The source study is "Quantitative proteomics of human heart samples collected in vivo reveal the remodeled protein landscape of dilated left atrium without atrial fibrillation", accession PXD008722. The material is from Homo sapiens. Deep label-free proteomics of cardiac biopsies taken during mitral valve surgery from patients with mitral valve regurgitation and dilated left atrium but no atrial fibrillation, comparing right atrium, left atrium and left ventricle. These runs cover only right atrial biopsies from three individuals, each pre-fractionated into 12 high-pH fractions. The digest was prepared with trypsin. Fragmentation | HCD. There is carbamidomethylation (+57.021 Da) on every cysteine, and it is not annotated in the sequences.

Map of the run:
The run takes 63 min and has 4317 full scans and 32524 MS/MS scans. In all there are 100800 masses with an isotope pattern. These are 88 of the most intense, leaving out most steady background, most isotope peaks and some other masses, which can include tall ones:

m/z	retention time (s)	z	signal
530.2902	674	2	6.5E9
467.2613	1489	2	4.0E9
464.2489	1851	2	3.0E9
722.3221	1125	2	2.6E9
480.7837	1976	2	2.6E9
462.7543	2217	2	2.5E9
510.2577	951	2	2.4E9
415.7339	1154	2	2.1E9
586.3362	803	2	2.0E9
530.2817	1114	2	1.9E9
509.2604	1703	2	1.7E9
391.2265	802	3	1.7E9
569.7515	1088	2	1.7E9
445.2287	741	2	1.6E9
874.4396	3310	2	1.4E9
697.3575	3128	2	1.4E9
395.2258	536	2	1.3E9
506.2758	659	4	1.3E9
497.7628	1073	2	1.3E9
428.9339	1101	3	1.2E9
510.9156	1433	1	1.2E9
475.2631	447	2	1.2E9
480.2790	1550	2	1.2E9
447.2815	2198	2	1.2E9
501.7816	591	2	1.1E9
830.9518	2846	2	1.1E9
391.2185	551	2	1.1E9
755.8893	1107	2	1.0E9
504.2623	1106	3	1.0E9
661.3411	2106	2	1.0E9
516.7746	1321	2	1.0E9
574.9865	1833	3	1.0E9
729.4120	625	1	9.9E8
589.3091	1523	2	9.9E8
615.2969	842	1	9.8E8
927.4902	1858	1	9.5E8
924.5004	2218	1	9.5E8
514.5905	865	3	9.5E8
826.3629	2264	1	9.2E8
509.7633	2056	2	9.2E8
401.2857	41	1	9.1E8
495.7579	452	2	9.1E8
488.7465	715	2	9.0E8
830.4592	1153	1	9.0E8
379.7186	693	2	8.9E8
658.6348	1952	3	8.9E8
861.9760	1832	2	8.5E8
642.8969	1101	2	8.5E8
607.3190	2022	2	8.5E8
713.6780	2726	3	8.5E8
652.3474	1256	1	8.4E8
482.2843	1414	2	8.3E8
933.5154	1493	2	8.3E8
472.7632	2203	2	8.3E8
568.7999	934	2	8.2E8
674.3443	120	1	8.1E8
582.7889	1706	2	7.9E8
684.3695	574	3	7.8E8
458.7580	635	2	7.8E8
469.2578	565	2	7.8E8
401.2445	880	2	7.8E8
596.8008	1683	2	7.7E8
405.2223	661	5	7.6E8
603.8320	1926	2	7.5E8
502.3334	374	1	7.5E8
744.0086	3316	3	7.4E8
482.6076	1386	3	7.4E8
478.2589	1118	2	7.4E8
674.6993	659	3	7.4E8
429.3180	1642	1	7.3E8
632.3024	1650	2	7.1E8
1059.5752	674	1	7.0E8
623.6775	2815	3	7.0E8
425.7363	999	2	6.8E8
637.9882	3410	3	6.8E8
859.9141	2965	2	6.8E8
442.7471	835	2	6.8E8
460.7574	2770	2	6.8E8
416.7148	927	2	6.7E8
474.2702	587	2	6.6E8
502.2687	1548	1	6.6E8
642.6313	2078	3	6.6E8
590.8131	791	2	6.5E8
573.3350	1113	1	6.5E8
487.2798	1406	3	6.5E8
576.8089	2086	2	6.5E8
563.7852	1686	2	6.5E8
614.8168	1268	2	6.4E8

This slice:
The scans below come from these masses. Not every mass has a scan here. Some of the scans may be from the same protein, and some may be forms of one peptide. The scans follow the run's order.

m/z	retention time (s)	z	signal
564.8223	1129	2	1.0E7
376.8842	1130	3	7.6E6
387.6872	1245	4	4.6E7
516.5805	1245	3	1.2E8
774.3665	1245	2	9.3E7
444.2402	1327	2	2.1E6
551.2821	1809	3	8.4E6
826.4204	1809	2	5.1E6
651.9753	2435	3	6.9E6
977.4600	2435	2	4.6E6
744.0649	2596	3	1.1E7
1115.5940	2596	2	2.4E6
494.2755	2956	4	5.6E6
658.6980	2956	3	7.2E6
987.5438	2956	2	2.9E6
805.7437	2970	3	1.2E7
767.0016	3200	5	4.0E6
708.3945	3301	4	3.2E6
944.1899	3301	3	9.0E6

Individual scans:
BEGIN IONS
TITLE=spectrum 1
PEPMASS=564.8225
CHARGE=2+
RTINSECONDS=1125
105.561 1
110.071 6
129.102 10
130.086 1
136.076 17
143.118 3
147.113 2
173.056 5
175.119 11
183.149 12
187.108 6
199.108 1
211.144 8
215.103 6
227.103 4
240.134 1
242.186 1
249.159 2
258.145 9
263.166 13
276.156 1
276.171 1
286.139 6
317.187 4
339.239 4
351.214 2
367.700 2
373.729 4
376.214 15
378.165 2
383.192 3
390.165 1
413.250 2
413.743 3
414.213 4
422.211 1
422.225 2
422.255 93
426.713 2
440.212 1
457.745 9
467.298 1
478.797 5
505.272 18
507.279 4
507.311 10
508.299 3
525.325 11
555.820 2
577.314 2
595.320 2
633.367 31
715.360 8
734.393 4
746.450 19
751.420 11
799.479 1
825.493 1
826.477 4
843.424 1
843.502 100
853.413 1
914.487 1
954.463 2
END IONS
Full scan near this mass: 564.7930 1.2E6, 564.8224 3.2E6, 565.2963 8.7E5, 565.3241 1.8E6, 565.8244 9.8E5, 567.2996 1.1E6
Candidates, best first:
1. DGLPLKQTTR 0.99
Assignments:
- 843.502: y7
- 422.255: y7^2+
- 633.367: y5
- 746.450: y6
- 505.272: y4
- 183.149: int(LP-28)
- 175.119: y1
- 507.311: y9^2+
- 258.145: a3
- 211.144: int(LP)
- 286.139: b3
- 173.056: b2
- 478.797: y8^2+
- 373.729: y6^2+
- 317.187: y5^2+
- 339.239: int(PLK)
- 826.477: y7-17
- 383.192: b4
- 413.743: y7-17^2+
- 555.820: parent-18^2+
- 413.250: y7-18^2+
- 825.493: y7-18
- 242.186: int(LK)
- 467.298: int(PLKQ)

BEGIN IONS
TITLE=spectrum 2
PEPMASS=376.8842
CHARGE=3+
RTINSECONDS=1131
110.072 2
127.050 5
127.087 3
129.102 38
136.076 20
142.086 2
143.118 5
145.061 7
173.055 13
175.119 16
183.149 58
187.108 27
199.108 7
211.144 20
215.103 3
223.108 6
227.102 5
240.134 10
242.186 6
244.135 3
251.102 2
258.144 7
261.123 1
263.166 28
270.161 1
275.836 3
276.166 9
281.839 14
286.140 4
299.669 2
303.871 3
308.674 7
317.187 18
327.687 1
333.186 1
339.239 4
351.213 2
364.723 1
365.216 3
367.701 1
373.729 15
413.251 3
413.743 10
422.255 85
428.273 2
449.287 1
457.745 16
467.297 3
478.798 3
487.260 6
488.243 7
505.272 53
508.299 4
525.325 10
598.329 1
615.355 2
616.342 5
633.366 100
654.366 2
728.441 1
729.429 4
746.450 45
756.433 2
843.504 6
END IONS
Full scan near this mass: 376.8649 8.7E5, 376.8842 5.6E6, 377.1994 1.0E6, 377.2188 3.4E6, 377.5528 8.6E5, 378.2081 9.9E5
The same neutral mass as scan 1, in a different charge state and at about the same time. The peaks in common include scan 1's y4, y5, y5^2+, y6, y6^2+, y7, y7^2+ and y8^2+.
Candidates, best first:
1. DGLPLKQTTR 0.99
Assignments:
- 633.366: y5
- 422.255: y7^2+
- 183.149: int(LP-28)
- 505.272: y4
- 746.450: y6
- 211.144: int(LP)
- 317.187: y5^2+
- 175.119: y1
- 373.729: y6^2+
- 281.839: y7^3+
- 173.055: b2
- 413.743: y7-17^2+
- 276.166: y2
- 145.061: a2
- 258.144: a3
- 488.243: y4-17
- 308.674: y5-17^2+
- 487.260: y4-18
- 242.186: int(LK)
- 843.504: y7
- 616.342: y5-17
- 286.140: b3
- 339.239: int(PLK)
- 729.429: y6-17
- 467.297: int(PLKQ)
- 413.251: y7-18^2+
- 365.216: y6-17^2+
- 478.798: y8^2+
- 244.135: y4-18^2+
- 615.355: y5-18
- 728.441: y6-18
- 364.723: y6-18^2+

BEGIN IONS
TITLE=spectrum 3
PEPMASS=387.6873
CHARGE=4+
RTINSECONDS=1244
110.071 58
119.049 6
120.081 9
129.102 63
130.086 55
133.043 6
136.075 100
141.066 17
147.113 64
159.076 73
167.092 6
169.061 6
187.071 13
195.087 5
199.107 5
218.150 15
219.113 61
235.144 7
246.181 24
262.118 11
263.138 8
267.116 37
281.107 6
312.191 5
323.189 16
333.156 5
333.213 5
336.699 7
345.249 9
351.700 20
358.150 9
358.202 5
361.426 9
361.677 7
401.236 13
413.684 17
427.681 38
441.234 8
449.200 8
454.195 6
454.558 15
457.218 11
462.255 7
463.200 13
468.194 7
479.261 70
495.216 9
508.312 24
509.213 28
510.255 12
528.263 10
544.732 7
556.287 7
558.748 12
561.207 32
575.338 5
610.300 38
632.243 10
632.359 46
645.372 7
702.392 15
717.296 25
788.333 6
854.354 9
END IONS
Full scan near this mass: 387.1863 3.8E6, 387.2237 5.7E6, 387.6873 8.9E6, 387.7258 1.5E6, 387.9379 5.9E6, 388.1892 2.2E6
Candidates, best first:
1. DACREDVGHYVVK 0.99
Assignments:
- 136.075: immonium Y
- 159.076: a2
- 147.113: y1
- 129.102: y1-18
- 110.071: immonium H
- 130.086: y1-17
- 561.207: int(CRED)
- 508.312: y4
- 246.181: y2
- 351.700: y6^2+
- 323.189: y5^2+
- 454.558: y11^3+
- 702.392: y6
- 401.236: y7^2+
- 187.071: b2
- 457.218: int(VGHY)
- 632.243: b5
- 345.249: y3
- 358.150: int(GHY)
- 263.138: int(YV)
- 235.144: int(YV-28)
- 645.372: y5
- 169.061: b2-18
- 167.092: int(GH-28)
- 133.043: immonium C(cam)
- 195.087: int(GH)
Probably mixed in: IPTESVK/2 at m/z 387.22, with b3 312.191, y3 333.213, b4 441.234, y4 462.255, b5 528.263

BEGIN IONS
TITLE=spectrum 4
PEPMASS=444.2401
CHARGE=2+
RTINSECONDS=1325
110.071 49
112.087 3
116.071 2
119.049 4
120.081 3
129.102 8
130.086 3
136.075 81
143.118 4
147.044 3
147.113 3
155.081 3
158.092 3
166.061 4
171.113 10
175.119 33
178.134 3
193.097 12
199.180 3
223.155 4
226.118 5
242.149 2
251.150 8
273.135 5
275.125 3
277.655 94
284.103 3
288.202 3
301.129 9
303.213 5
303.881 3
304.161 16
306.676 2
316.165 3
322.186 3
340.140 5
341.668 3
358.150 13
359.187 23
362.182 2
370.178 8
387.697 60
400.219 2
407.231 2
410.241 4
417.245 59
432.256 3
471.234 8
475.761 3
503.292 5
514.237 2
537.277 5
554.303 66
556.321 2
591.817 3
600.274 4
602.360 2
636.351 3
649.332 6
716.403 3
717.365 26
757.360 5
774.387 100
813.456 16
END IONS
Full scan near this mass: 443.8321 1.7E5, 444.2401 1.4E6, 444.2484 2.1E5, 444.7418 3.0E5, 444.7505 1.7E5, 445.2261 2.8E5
Candidates, best first:
1. IGYHLER 0.99
Assignments:
- 774.387: y6
- 277.655: y4^2+
- 136.075: immonium Y
- 554.303: y4
- 387.697: y6^2+
- 417.245: y3
- 110.071: immonium H
- 175.119: y1
- 717.365: y5
- 359.187: y5^2+
- 304.161: y2
- 358.150: int(GYH)
- 171.113: b2
- 301.129: int(YH)
- 471.234: b4
- 251.150: int(HL)
- 757.360: y6-17
- 537.277: y4-17
- 273.135: int(YH-28)
- 143.118: a2
- 223.155: int(HL-28)
- 316.165: b3-18
- 158.092: y1-17
- 112.087: immonium R-17
- 400.219: y3-17

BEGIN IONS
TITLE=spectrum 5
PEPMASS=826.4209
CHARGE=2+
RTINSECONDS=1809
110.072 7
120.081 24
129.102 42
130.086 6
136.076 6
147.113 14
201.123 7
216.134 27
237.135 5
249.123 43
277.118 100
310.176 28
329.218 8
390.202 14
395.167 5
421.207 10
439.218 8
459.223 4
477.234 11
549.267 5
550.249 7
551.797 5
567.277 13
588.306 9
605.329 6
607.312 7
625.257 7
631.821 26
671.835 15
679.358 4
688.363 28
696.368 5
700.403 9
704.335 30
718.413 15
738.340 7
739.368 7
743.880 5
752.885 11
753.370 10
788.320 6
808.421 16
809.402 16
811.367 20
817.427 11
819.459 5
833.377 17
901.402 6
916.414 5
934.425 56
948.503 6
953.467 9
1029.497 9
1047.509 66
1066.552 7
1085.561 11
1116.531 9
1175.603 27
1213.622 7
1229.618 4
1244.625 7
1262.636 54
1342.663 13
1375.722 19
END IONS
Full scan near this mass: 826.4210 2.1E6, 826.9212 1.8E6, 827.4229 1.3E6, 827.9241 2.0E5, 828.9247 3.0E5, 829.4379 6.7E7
Candidates, best first:
1. FEISKLTEHQEYK 0.99
Assignments:
- 277.118: b2
- 1047.509: y8
- 934.425: y7
- 1262.636: y10
- 249.123: a2
- 129.102: y1-18
- 704.335: y5
- 310.176: y2
- 688.363: y11^2+
- 1175.603: y9
- 216.134: int(SK)
- 631.821: y10^2+
- 120.081: immonium F
- 1375.722: y11
- 833.377: y6
- 718.413: b6
- 671.835: b11^2+
- 390.202: b3
- 147.113: y1
- 567.277: y4
- 1342.663: b11
- 1085.561: b9
- 477.234: b4
- 752.885: y12^2+
- 753.370: b12^2+
- 421.207: y3-18
- 588.306: y9^2+
- 1029.497: y8-18
- 700.403: b6-18
- 329.218: int(ISK)
- 439.218: y3
- 201.123: int(IS)
- 550.249: y4-17
- 1213.622: b10
- 607.312: b10^2+
- 1244.625: y10-18
- 110.072: immonium H
- 605.329: b5
- 130.086: y1-17
- 136.076: immonium Y
- 948.503: b8
- 549.267: y4-18
- 395.167: int(EHQ)
- 743.880: y12-18^2+
- 819.459: b7
- 916.414: y7-18
- 679.358: y11-18^2+
- 459.223: b4-18

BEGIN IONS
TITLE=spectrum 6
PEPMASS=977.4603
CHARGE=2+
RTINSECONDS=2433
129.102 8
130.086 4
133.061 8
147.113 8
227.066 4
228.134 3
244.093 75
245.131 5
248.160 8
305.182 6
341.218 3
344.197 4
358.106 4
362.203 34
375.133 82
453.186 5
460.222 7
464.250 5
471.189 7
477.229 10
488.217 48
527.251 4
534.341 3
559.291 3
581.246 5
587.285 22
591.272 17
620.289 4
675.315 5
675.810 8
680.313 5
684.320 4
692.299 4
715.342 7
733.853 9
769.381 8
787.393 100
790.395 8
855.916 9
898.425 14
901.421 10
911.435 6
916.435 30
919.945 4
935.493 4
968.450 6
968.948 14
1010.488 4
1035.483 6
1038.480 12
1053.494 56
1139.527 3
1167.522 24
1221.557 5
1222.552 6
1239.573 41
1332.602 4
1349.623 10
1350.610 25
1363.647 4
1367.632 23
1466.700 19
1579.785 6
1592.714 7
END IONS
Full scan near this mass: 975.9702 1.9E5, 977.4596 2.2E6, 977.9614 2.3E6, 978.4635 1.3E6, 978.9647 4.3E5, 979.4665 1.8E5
Candidates, best first:
1. DQMLVQWHEPVNDGGTK 0.99
Assignments:
- 787.393: y8
- 375.133: b3
- 244.093: b2
- 1053.494: y10
- 488.217: b4
- 1239.573: y11
- 362.203: y4
- 916.435: y9
- 1350.610: y12-17
- 1167.522: b9
- 1367.632: y12
- 587.285: b5
- 1466.700: y13
- 591.272: y6
- 968.948: parent-17^2+
- 898.425: y9-18
- 1038.480: b8
- 901.421: b7
- 1349.623: y12-18
- 477.229: y5
- 855.916: y15^2+
- 733.853: y13^2+
- 129.102: y1-18
- 790.395: y14^2+
- 147.113: y1
- 769.381: y8-18
- 675.810: y12-17^2+
- 248.160: y2
- 460.222: a4
- 1592.714: b13
- 715.342: b6
- 471.189: b4-17
- 305.182: y3
- 968.450: parent-18^2+
- 911.435: y16-17^2+
- 1579.785: y14
- 1222.552: y11-17
- 1035.483: y10-18
- 675.315: y12-18^2+
- 453.186: int(WHE)
- 581.246: int(QWHE)
- 245.131: int(ML)
- 1221.557: y11-18
- 344.197: int(MLV)
- 620.289: y11^2+
- 684.320: y12^2+
- 1363.647: b11
- 1010.488: a8
- 919.945: y16^2+
- 130.086: y1-17
- 227.066: b2-17
- 358.106: b3-17
- 527.251: y10^2+
- 1139.527: a9
- 341.218: int(LVQ)
- 228.134: int(VQ)
- 559.291: a5

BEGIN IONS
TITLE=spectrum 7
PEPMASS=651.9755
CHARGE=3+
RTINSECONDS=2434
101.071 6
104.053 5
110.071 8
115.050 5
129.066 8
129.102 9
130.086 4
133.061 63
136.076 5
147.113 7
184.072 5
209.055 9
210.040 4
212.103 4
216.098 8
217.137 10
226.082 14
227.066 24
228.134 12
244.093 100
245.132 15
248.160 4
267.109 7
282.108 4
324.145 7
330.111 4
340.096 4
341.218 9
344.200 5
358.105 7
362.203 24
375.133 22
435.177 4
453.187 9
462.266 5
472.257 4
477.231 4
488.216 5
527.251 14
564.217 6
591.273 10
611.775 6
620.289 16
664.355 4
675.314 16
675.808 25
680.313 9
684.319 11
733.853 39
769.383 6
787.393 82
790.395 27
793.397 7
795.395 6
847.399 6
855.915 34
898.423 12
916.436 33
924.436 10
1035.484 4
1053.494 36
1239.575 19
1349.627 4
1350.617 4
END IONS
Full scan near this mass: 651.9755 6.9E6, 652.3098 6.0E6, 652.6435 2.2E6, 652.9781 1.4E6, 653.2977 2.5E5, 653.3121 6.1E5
The same neutral mass as scan 6, at another charge and at about the same time. Recurring here: that scan's y10, y10^2+, y11, y11^2+, y12^2+, y13^2+, y14^2+ and y15^2+.
Candidates, best first:
1. DQMLVQWHEPVNDGGTK 0.99
Assignments:
- 244.093: b2
- 787.393: y8
- 733.853: y13^2+
- 1053.494: y10
- 855.915: y15^2+
- 916.436: y9
- 790.395: y14^2+
- 675.808: y12-17^2+
- 227.066: b2-17
- 362.203: y4
- 375.133: b3
- 1239.575: y11
- 620.289: y11^2+
- 675.314: y12-18^2+
- 245.132: int(ML)
- 527.251: y10^2+
- 226.082: b2-18
- 898.423: y9-18
- 228.134: int(VQ)
- 684.319: y12^2+
- 591.273: y6
- 217.137: int(ML-28)
- 341.218: int(LVQ)
- 129.102: y1-18
- 453.187: int(WHE)
- 216.098: a2
- 110.071: immonium H
- 324.145: int(WH)
- 147.113: y1
- 267.109: int(HE)
- 358.105: b3-17
- 769.383: y8-18
- 101.071: immonium Q
- 611.775: y11-17^2+
- 847.399: y15-17^2+
- 344.200: int(MLV)
- 104.053: immonium M
- 488.216: b4
- 115.050: int(GG)
- 477.231: y5
- 1035.484: y10-18
- 472.257: int(QMLV)
- 1350.617: y12-17
- 130.086: y1-17
- 248.160: y2
- 435.177: int(WHE-18)
- 1349.627: y12-18

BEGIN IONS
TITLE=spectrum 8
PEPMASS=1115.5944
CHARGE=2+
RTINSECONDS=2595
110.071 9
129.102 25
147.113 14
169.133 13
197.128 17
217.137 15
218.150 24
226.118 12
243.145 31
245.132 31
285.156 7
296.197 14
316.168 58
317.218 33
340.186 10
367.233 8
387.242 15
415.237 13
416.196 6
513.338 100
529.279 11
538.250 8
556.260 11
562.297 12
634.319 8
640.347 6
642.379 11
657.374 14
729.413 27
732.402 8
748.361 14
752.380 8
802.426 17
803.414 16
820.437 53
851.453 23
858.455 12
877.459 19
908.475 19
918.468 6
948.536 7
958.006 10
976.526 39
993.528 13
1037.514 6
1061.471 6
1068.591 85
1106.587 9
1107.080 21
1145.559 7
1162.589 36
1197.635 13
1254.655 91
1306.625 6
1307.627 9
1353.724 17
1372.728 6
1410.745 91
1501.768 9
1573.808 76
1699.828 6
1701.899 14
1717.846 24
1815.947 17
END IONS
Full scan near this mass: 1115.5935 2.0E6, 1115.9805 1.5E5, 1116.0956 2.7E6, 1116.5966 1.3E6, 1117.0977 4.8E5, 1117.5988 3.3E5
Candidates, best first:
1. IMAVNKYGVGEPLESEPVVAK 0.99
Assignments:
- 513.338: y5
- 1254.655: y12
- 1410.745: y14
- 1068.591: y10
- 1573.808: y15
- 316.168: b3
- 820.437: b7
- 976.526: b9
- 1162.589: b11
- 317.218: y3
- 245.132: b2
- 243.145: int(NK)
- 729.413: y7
- 129.102: y1-18
- 218.150: y2
- 1717.846: b16
- 851.453: y16^2+
- 1107.080: parent-17^2+
- 908.475: y17^2+
- 877.459: b8
- 802.426: b7-18
- 1353.724: y13
- 1815.947: y17
- 197.128: int(PV)
- 803.414: b7-17
- 387.242: a4
- 217.137: a2
- 657.374: b6
- 147.113: y1
- 1701.899: y16
- 296.197: int(PVV)
- 993.528: y19^2+
- 415.237: b4
- 169.133: int(PV-28)
- 1197.635: y11
- 858.455: y8
- 529.279: b5
- 642.379: y6
- 556.260: int(PLESE)
- 958.006: y18^2+
- 340.186: int(EPL)
- 1106.587: parent-18^2+
- 1501.768: b14
- 367.233: int(PVVA)
- 1145.559: b11-17
- 948.536: a9
- 285.156: int(AVN)
- 416.196: int(MAVN)
- 1699.828: b16-18
- 1372.728: b13
- 640.347: b6-17

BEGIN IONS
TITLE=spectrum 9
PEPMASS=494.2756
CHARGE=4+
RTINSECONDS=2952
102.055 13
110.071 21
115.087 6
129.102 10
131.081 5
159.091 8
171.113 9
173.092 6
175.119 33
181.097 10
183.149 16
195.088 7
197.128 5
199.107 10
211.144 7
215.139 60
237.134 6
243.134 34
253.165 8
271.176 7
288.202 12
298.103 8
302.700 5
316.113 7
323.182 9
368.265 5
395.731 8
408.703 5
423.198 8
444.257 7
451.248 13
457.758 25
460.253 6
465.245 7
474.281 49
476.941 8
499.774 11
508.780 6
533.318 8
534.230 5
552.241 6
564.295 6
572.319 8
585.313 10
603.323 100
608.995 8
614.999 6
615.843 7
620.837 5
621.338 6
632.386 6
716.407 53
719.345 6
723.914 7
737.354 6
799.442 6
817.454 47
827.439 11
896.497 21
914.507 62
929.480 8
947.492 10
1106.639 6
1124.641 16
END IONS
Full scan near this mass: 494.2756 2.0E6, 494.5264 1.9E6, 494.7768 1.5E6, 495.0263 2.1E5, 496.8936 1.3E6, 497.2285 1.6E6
Candidates, best first:
1. LEADVHGKPLPTIEWLR 0.99
Assignments:
- 603.323: y4
- 914.507: y7
- 215.139: a2
- 716.407: y5
- 474.281: y3
- 817.454: y6
- 243.134: b2
- 175.119: y1
- 457.758: y7^2+
- 896.497: y7-18
- 110.071: immonium H
- 1124.641: y9
- 183.149: int(PL-28)
- 102.055: immonium E
- 288.202: y2
- 585.313: y4-18
- 947.492: b9
- 199.107: int(PT)
- 181.097: int(PT-18)
- 171.113: int(PT-28)
- 323.182: int(HGK)
- 159.091: immonium W
- 423.198: int(ADVH)
- 929.480: b9-18
- 298.103: int(EAD-18)
- 211.144: int(PL)
- 723.914: y12^2+
- 195.088: int(HG)
- 316.113: int(EAD)
- 271.176: y2-17
- 465.245: b9-18^2+
- 237.134: int(VH)
- 621.338: b12-18^2+ M+1
- 1106.639: y9-18
- 799.442: y6-18
- 620.837: b12-18^2+

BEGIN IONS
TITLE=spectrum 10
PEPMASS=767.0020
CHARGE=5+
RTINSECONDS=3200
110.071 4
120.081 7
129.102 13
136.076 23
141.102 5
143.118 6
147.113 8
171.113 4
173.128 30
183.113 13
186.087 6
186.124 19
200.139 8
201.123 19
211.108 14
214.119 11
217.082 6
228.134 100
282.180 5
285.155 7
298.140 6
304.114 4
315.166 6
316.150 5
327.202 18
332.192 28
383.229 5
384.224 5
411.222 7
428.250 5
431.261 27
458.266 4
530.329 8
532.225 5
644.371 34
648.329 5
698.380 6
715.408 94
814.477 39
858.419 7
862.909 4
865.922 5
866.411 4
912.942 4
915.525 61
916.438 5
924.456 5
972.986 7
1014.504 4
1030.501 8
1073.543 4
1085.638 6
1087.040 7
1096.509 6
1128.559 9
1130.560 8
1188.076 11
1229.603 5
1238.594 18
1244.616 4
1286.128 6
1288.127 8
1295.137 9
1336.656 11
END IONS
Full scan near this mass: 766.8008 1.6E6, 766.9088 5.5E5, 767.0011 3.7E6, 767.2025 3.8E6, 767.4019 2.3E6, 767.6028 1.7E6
Candidates, best first:
1. INVTDSLDLTTLSIKETHKDDGGQYGITVANVVGQK as its M+1 isotope 0.90
Assignments:
- 228.134: b2
- 715.408: y7
- 915.525: y9
- 814.477: y8
- 644.371: y6
- 173.128: int(VT-28)
- 332.192: y3
- 431.261: y4
- 136.076: immonium Y
- 201.123: int(VT)
- 186.124: int(NV-28)
- 327.202: b3
- 211.108: b2-17
- 183.113: int(VT-18)
- 129.102: y1-18
- 214.119: int(NV)
- 530.329: y5
- 200.139: a2
- 147.113: y1
- 285.155: int(VAN)
- 411.222: b4-17
- 858.419: b8
- 217.082: int(TD)
- 698.380: y7-17
- 143.118: int(GI-28)
- 186.087: int(GQ)
- 298.140: int(VTD-18)
- 315.166: y3-17
- 1085.638: y11
- 384.224: int(VANV)
- 428.250: b4
- 316.150: int(VTD)
- 458.266: y9^2+
- 110.071: immonium H
- 304.114: int(TDS)
- 171.113: int(GI)

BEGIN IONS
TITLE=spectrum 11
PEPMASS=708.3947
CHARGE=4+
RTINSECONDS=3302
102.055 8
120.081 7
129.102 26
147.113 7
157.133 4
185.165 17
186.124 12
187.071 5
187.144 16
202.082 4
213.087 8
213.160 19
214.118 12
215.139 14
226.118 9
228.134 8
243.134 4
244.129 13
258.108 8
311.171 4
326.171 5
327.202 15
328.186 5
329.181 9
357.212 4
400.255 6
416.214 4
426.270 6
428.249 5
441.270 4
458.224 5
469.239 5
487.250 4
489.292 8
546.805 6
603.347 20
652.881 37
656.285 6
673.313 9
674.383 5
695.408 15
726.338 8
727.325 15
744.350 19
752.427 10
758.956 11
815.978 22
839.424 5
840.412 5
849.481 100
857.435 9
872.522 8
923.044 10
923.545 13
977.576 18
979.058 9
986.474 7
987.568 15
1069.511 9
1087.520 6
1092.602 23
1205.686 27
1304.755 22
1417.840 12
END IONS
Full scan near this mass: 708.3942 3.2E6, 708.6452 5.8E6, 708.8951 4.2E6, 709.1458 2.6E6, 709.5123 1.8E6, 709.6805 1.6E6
Candidates, best first:
1. LTNSAGEAIETLNVIVLDKPGPPTGPVK 0.99
Assignments:
- 849.481: y9
- 652.881: y13^2+
- 1205.686: y12
- 129.102: y1-18
- 1092.602: y11
- 815.978: y16^2+
- 1304.755: y13
- 603.347: y12^2+
- 213.160: int(VI)
- 744.350: b8
- 977.576: y10
- 185.165: int(VI-28)
- 187.144: a2
- 987.568: y19^2+
- 327.202: int(LNV)
- 695.408: y7
- 727.325: b8-17
- 215.139: b2
- 923.545: y18^2+ M+1
- 244.129: int(DK)
- 214.118: int(NV)
- 1417.840: y14
- 186.124: int(NV-28)
- 758.956: y15^2+
- 752.427: y8
- 923.044: y18^2+
- 329.181: b3
- 1069.511: b11-18
- 673.313: b7
- 857.435: b9
- 979.058: y19-17^2+
- 489.292: y10^2+
- 258.108: int(AGE)
- 228.134: int(LN)
- 726.338: b8-18
- 102.055: immonium E
- 872.522: y17^2+
- 147.113: y1
- 986.474: b10
- 1087.520: b11
- 426.270: int(NVIV)
- 400.255: y4
- 546.805: y11^2+
- 656.285: b7-17
- 458.224: int(ETLN)
- 187.071: int(GE)
- 428.249: int(TLNV)
- 839.424: b9-18
- 840.412: b9-17
- 328.186: int(VLD)
- 469.239: b5-18
- 487.250: b5
- 357.212: int(LDK)
- 416.214: b4
- 202.082: int(NS)
- 311.171: b3-18
- 243.134: int(IE)
- 441.270: int(IVLD)

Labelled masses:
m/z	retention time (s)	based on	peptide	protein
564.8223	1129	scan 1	DGLPLKQTTR	TTN
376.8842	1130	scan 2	DGLPLKQTTR	TTN
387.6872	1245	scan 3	DACREDVGHYVVK	TTN
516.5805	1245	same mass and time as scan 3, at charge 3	DACREDVGHYVVK	TTN
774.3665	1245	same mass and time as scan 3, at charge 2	DACREDVGHYVVK	TTN
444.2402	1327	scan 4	IGYHLER	TTN
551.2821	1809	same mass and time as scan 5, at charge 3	FEISKLTEHQEYK	TTN
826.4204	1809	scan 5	FEISKLTEHQEYK	TTN
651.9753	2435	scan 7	DQMLVQWHEPVNDGGTK	TTN
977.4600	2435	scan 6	DQMLVQWHEPVNDGGTK	TTN
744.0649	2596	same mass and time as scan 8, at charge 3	IMAVNKYGVGEPLESEPVVAK	TTN
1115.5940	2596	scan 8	IMAVNKYGVGEPLESEPVVAK	TTN
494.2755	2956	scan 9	LEADVHGKPLPTIEWLR	TTN
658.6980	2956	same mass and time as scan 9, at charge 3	LEADVHGKPLPTIEWLR	TTN
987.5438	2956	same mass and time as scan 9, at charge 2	LEADVHGKPLPTIEWLR	TTN
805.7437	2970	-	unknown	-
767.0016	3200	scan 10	INVTDSLDLTTLSIKETHKDDGGQYGITVANVVGQK as its M+1 isotope	TTN
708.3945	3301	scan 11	LTNSAGEAIETLNVIVLDKPGPPTGPVK	TTN
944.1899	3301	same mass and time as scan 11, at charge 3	LTNSAGEAIETLNVIVLDKPGPPTGPVK	TTN

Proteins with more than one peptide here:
- Scans 1, 2, 3, 4, 5, 6, 7, 8, 9, 10 and 11: 9 peptides of Titin (TTN, Q8WZ42). These scans cover residues 23136-23176, 23300-23306, 23638-23658, 24193-24238, 24572-24588, 24907-24919 and 25446-25462 of its 34350 residues.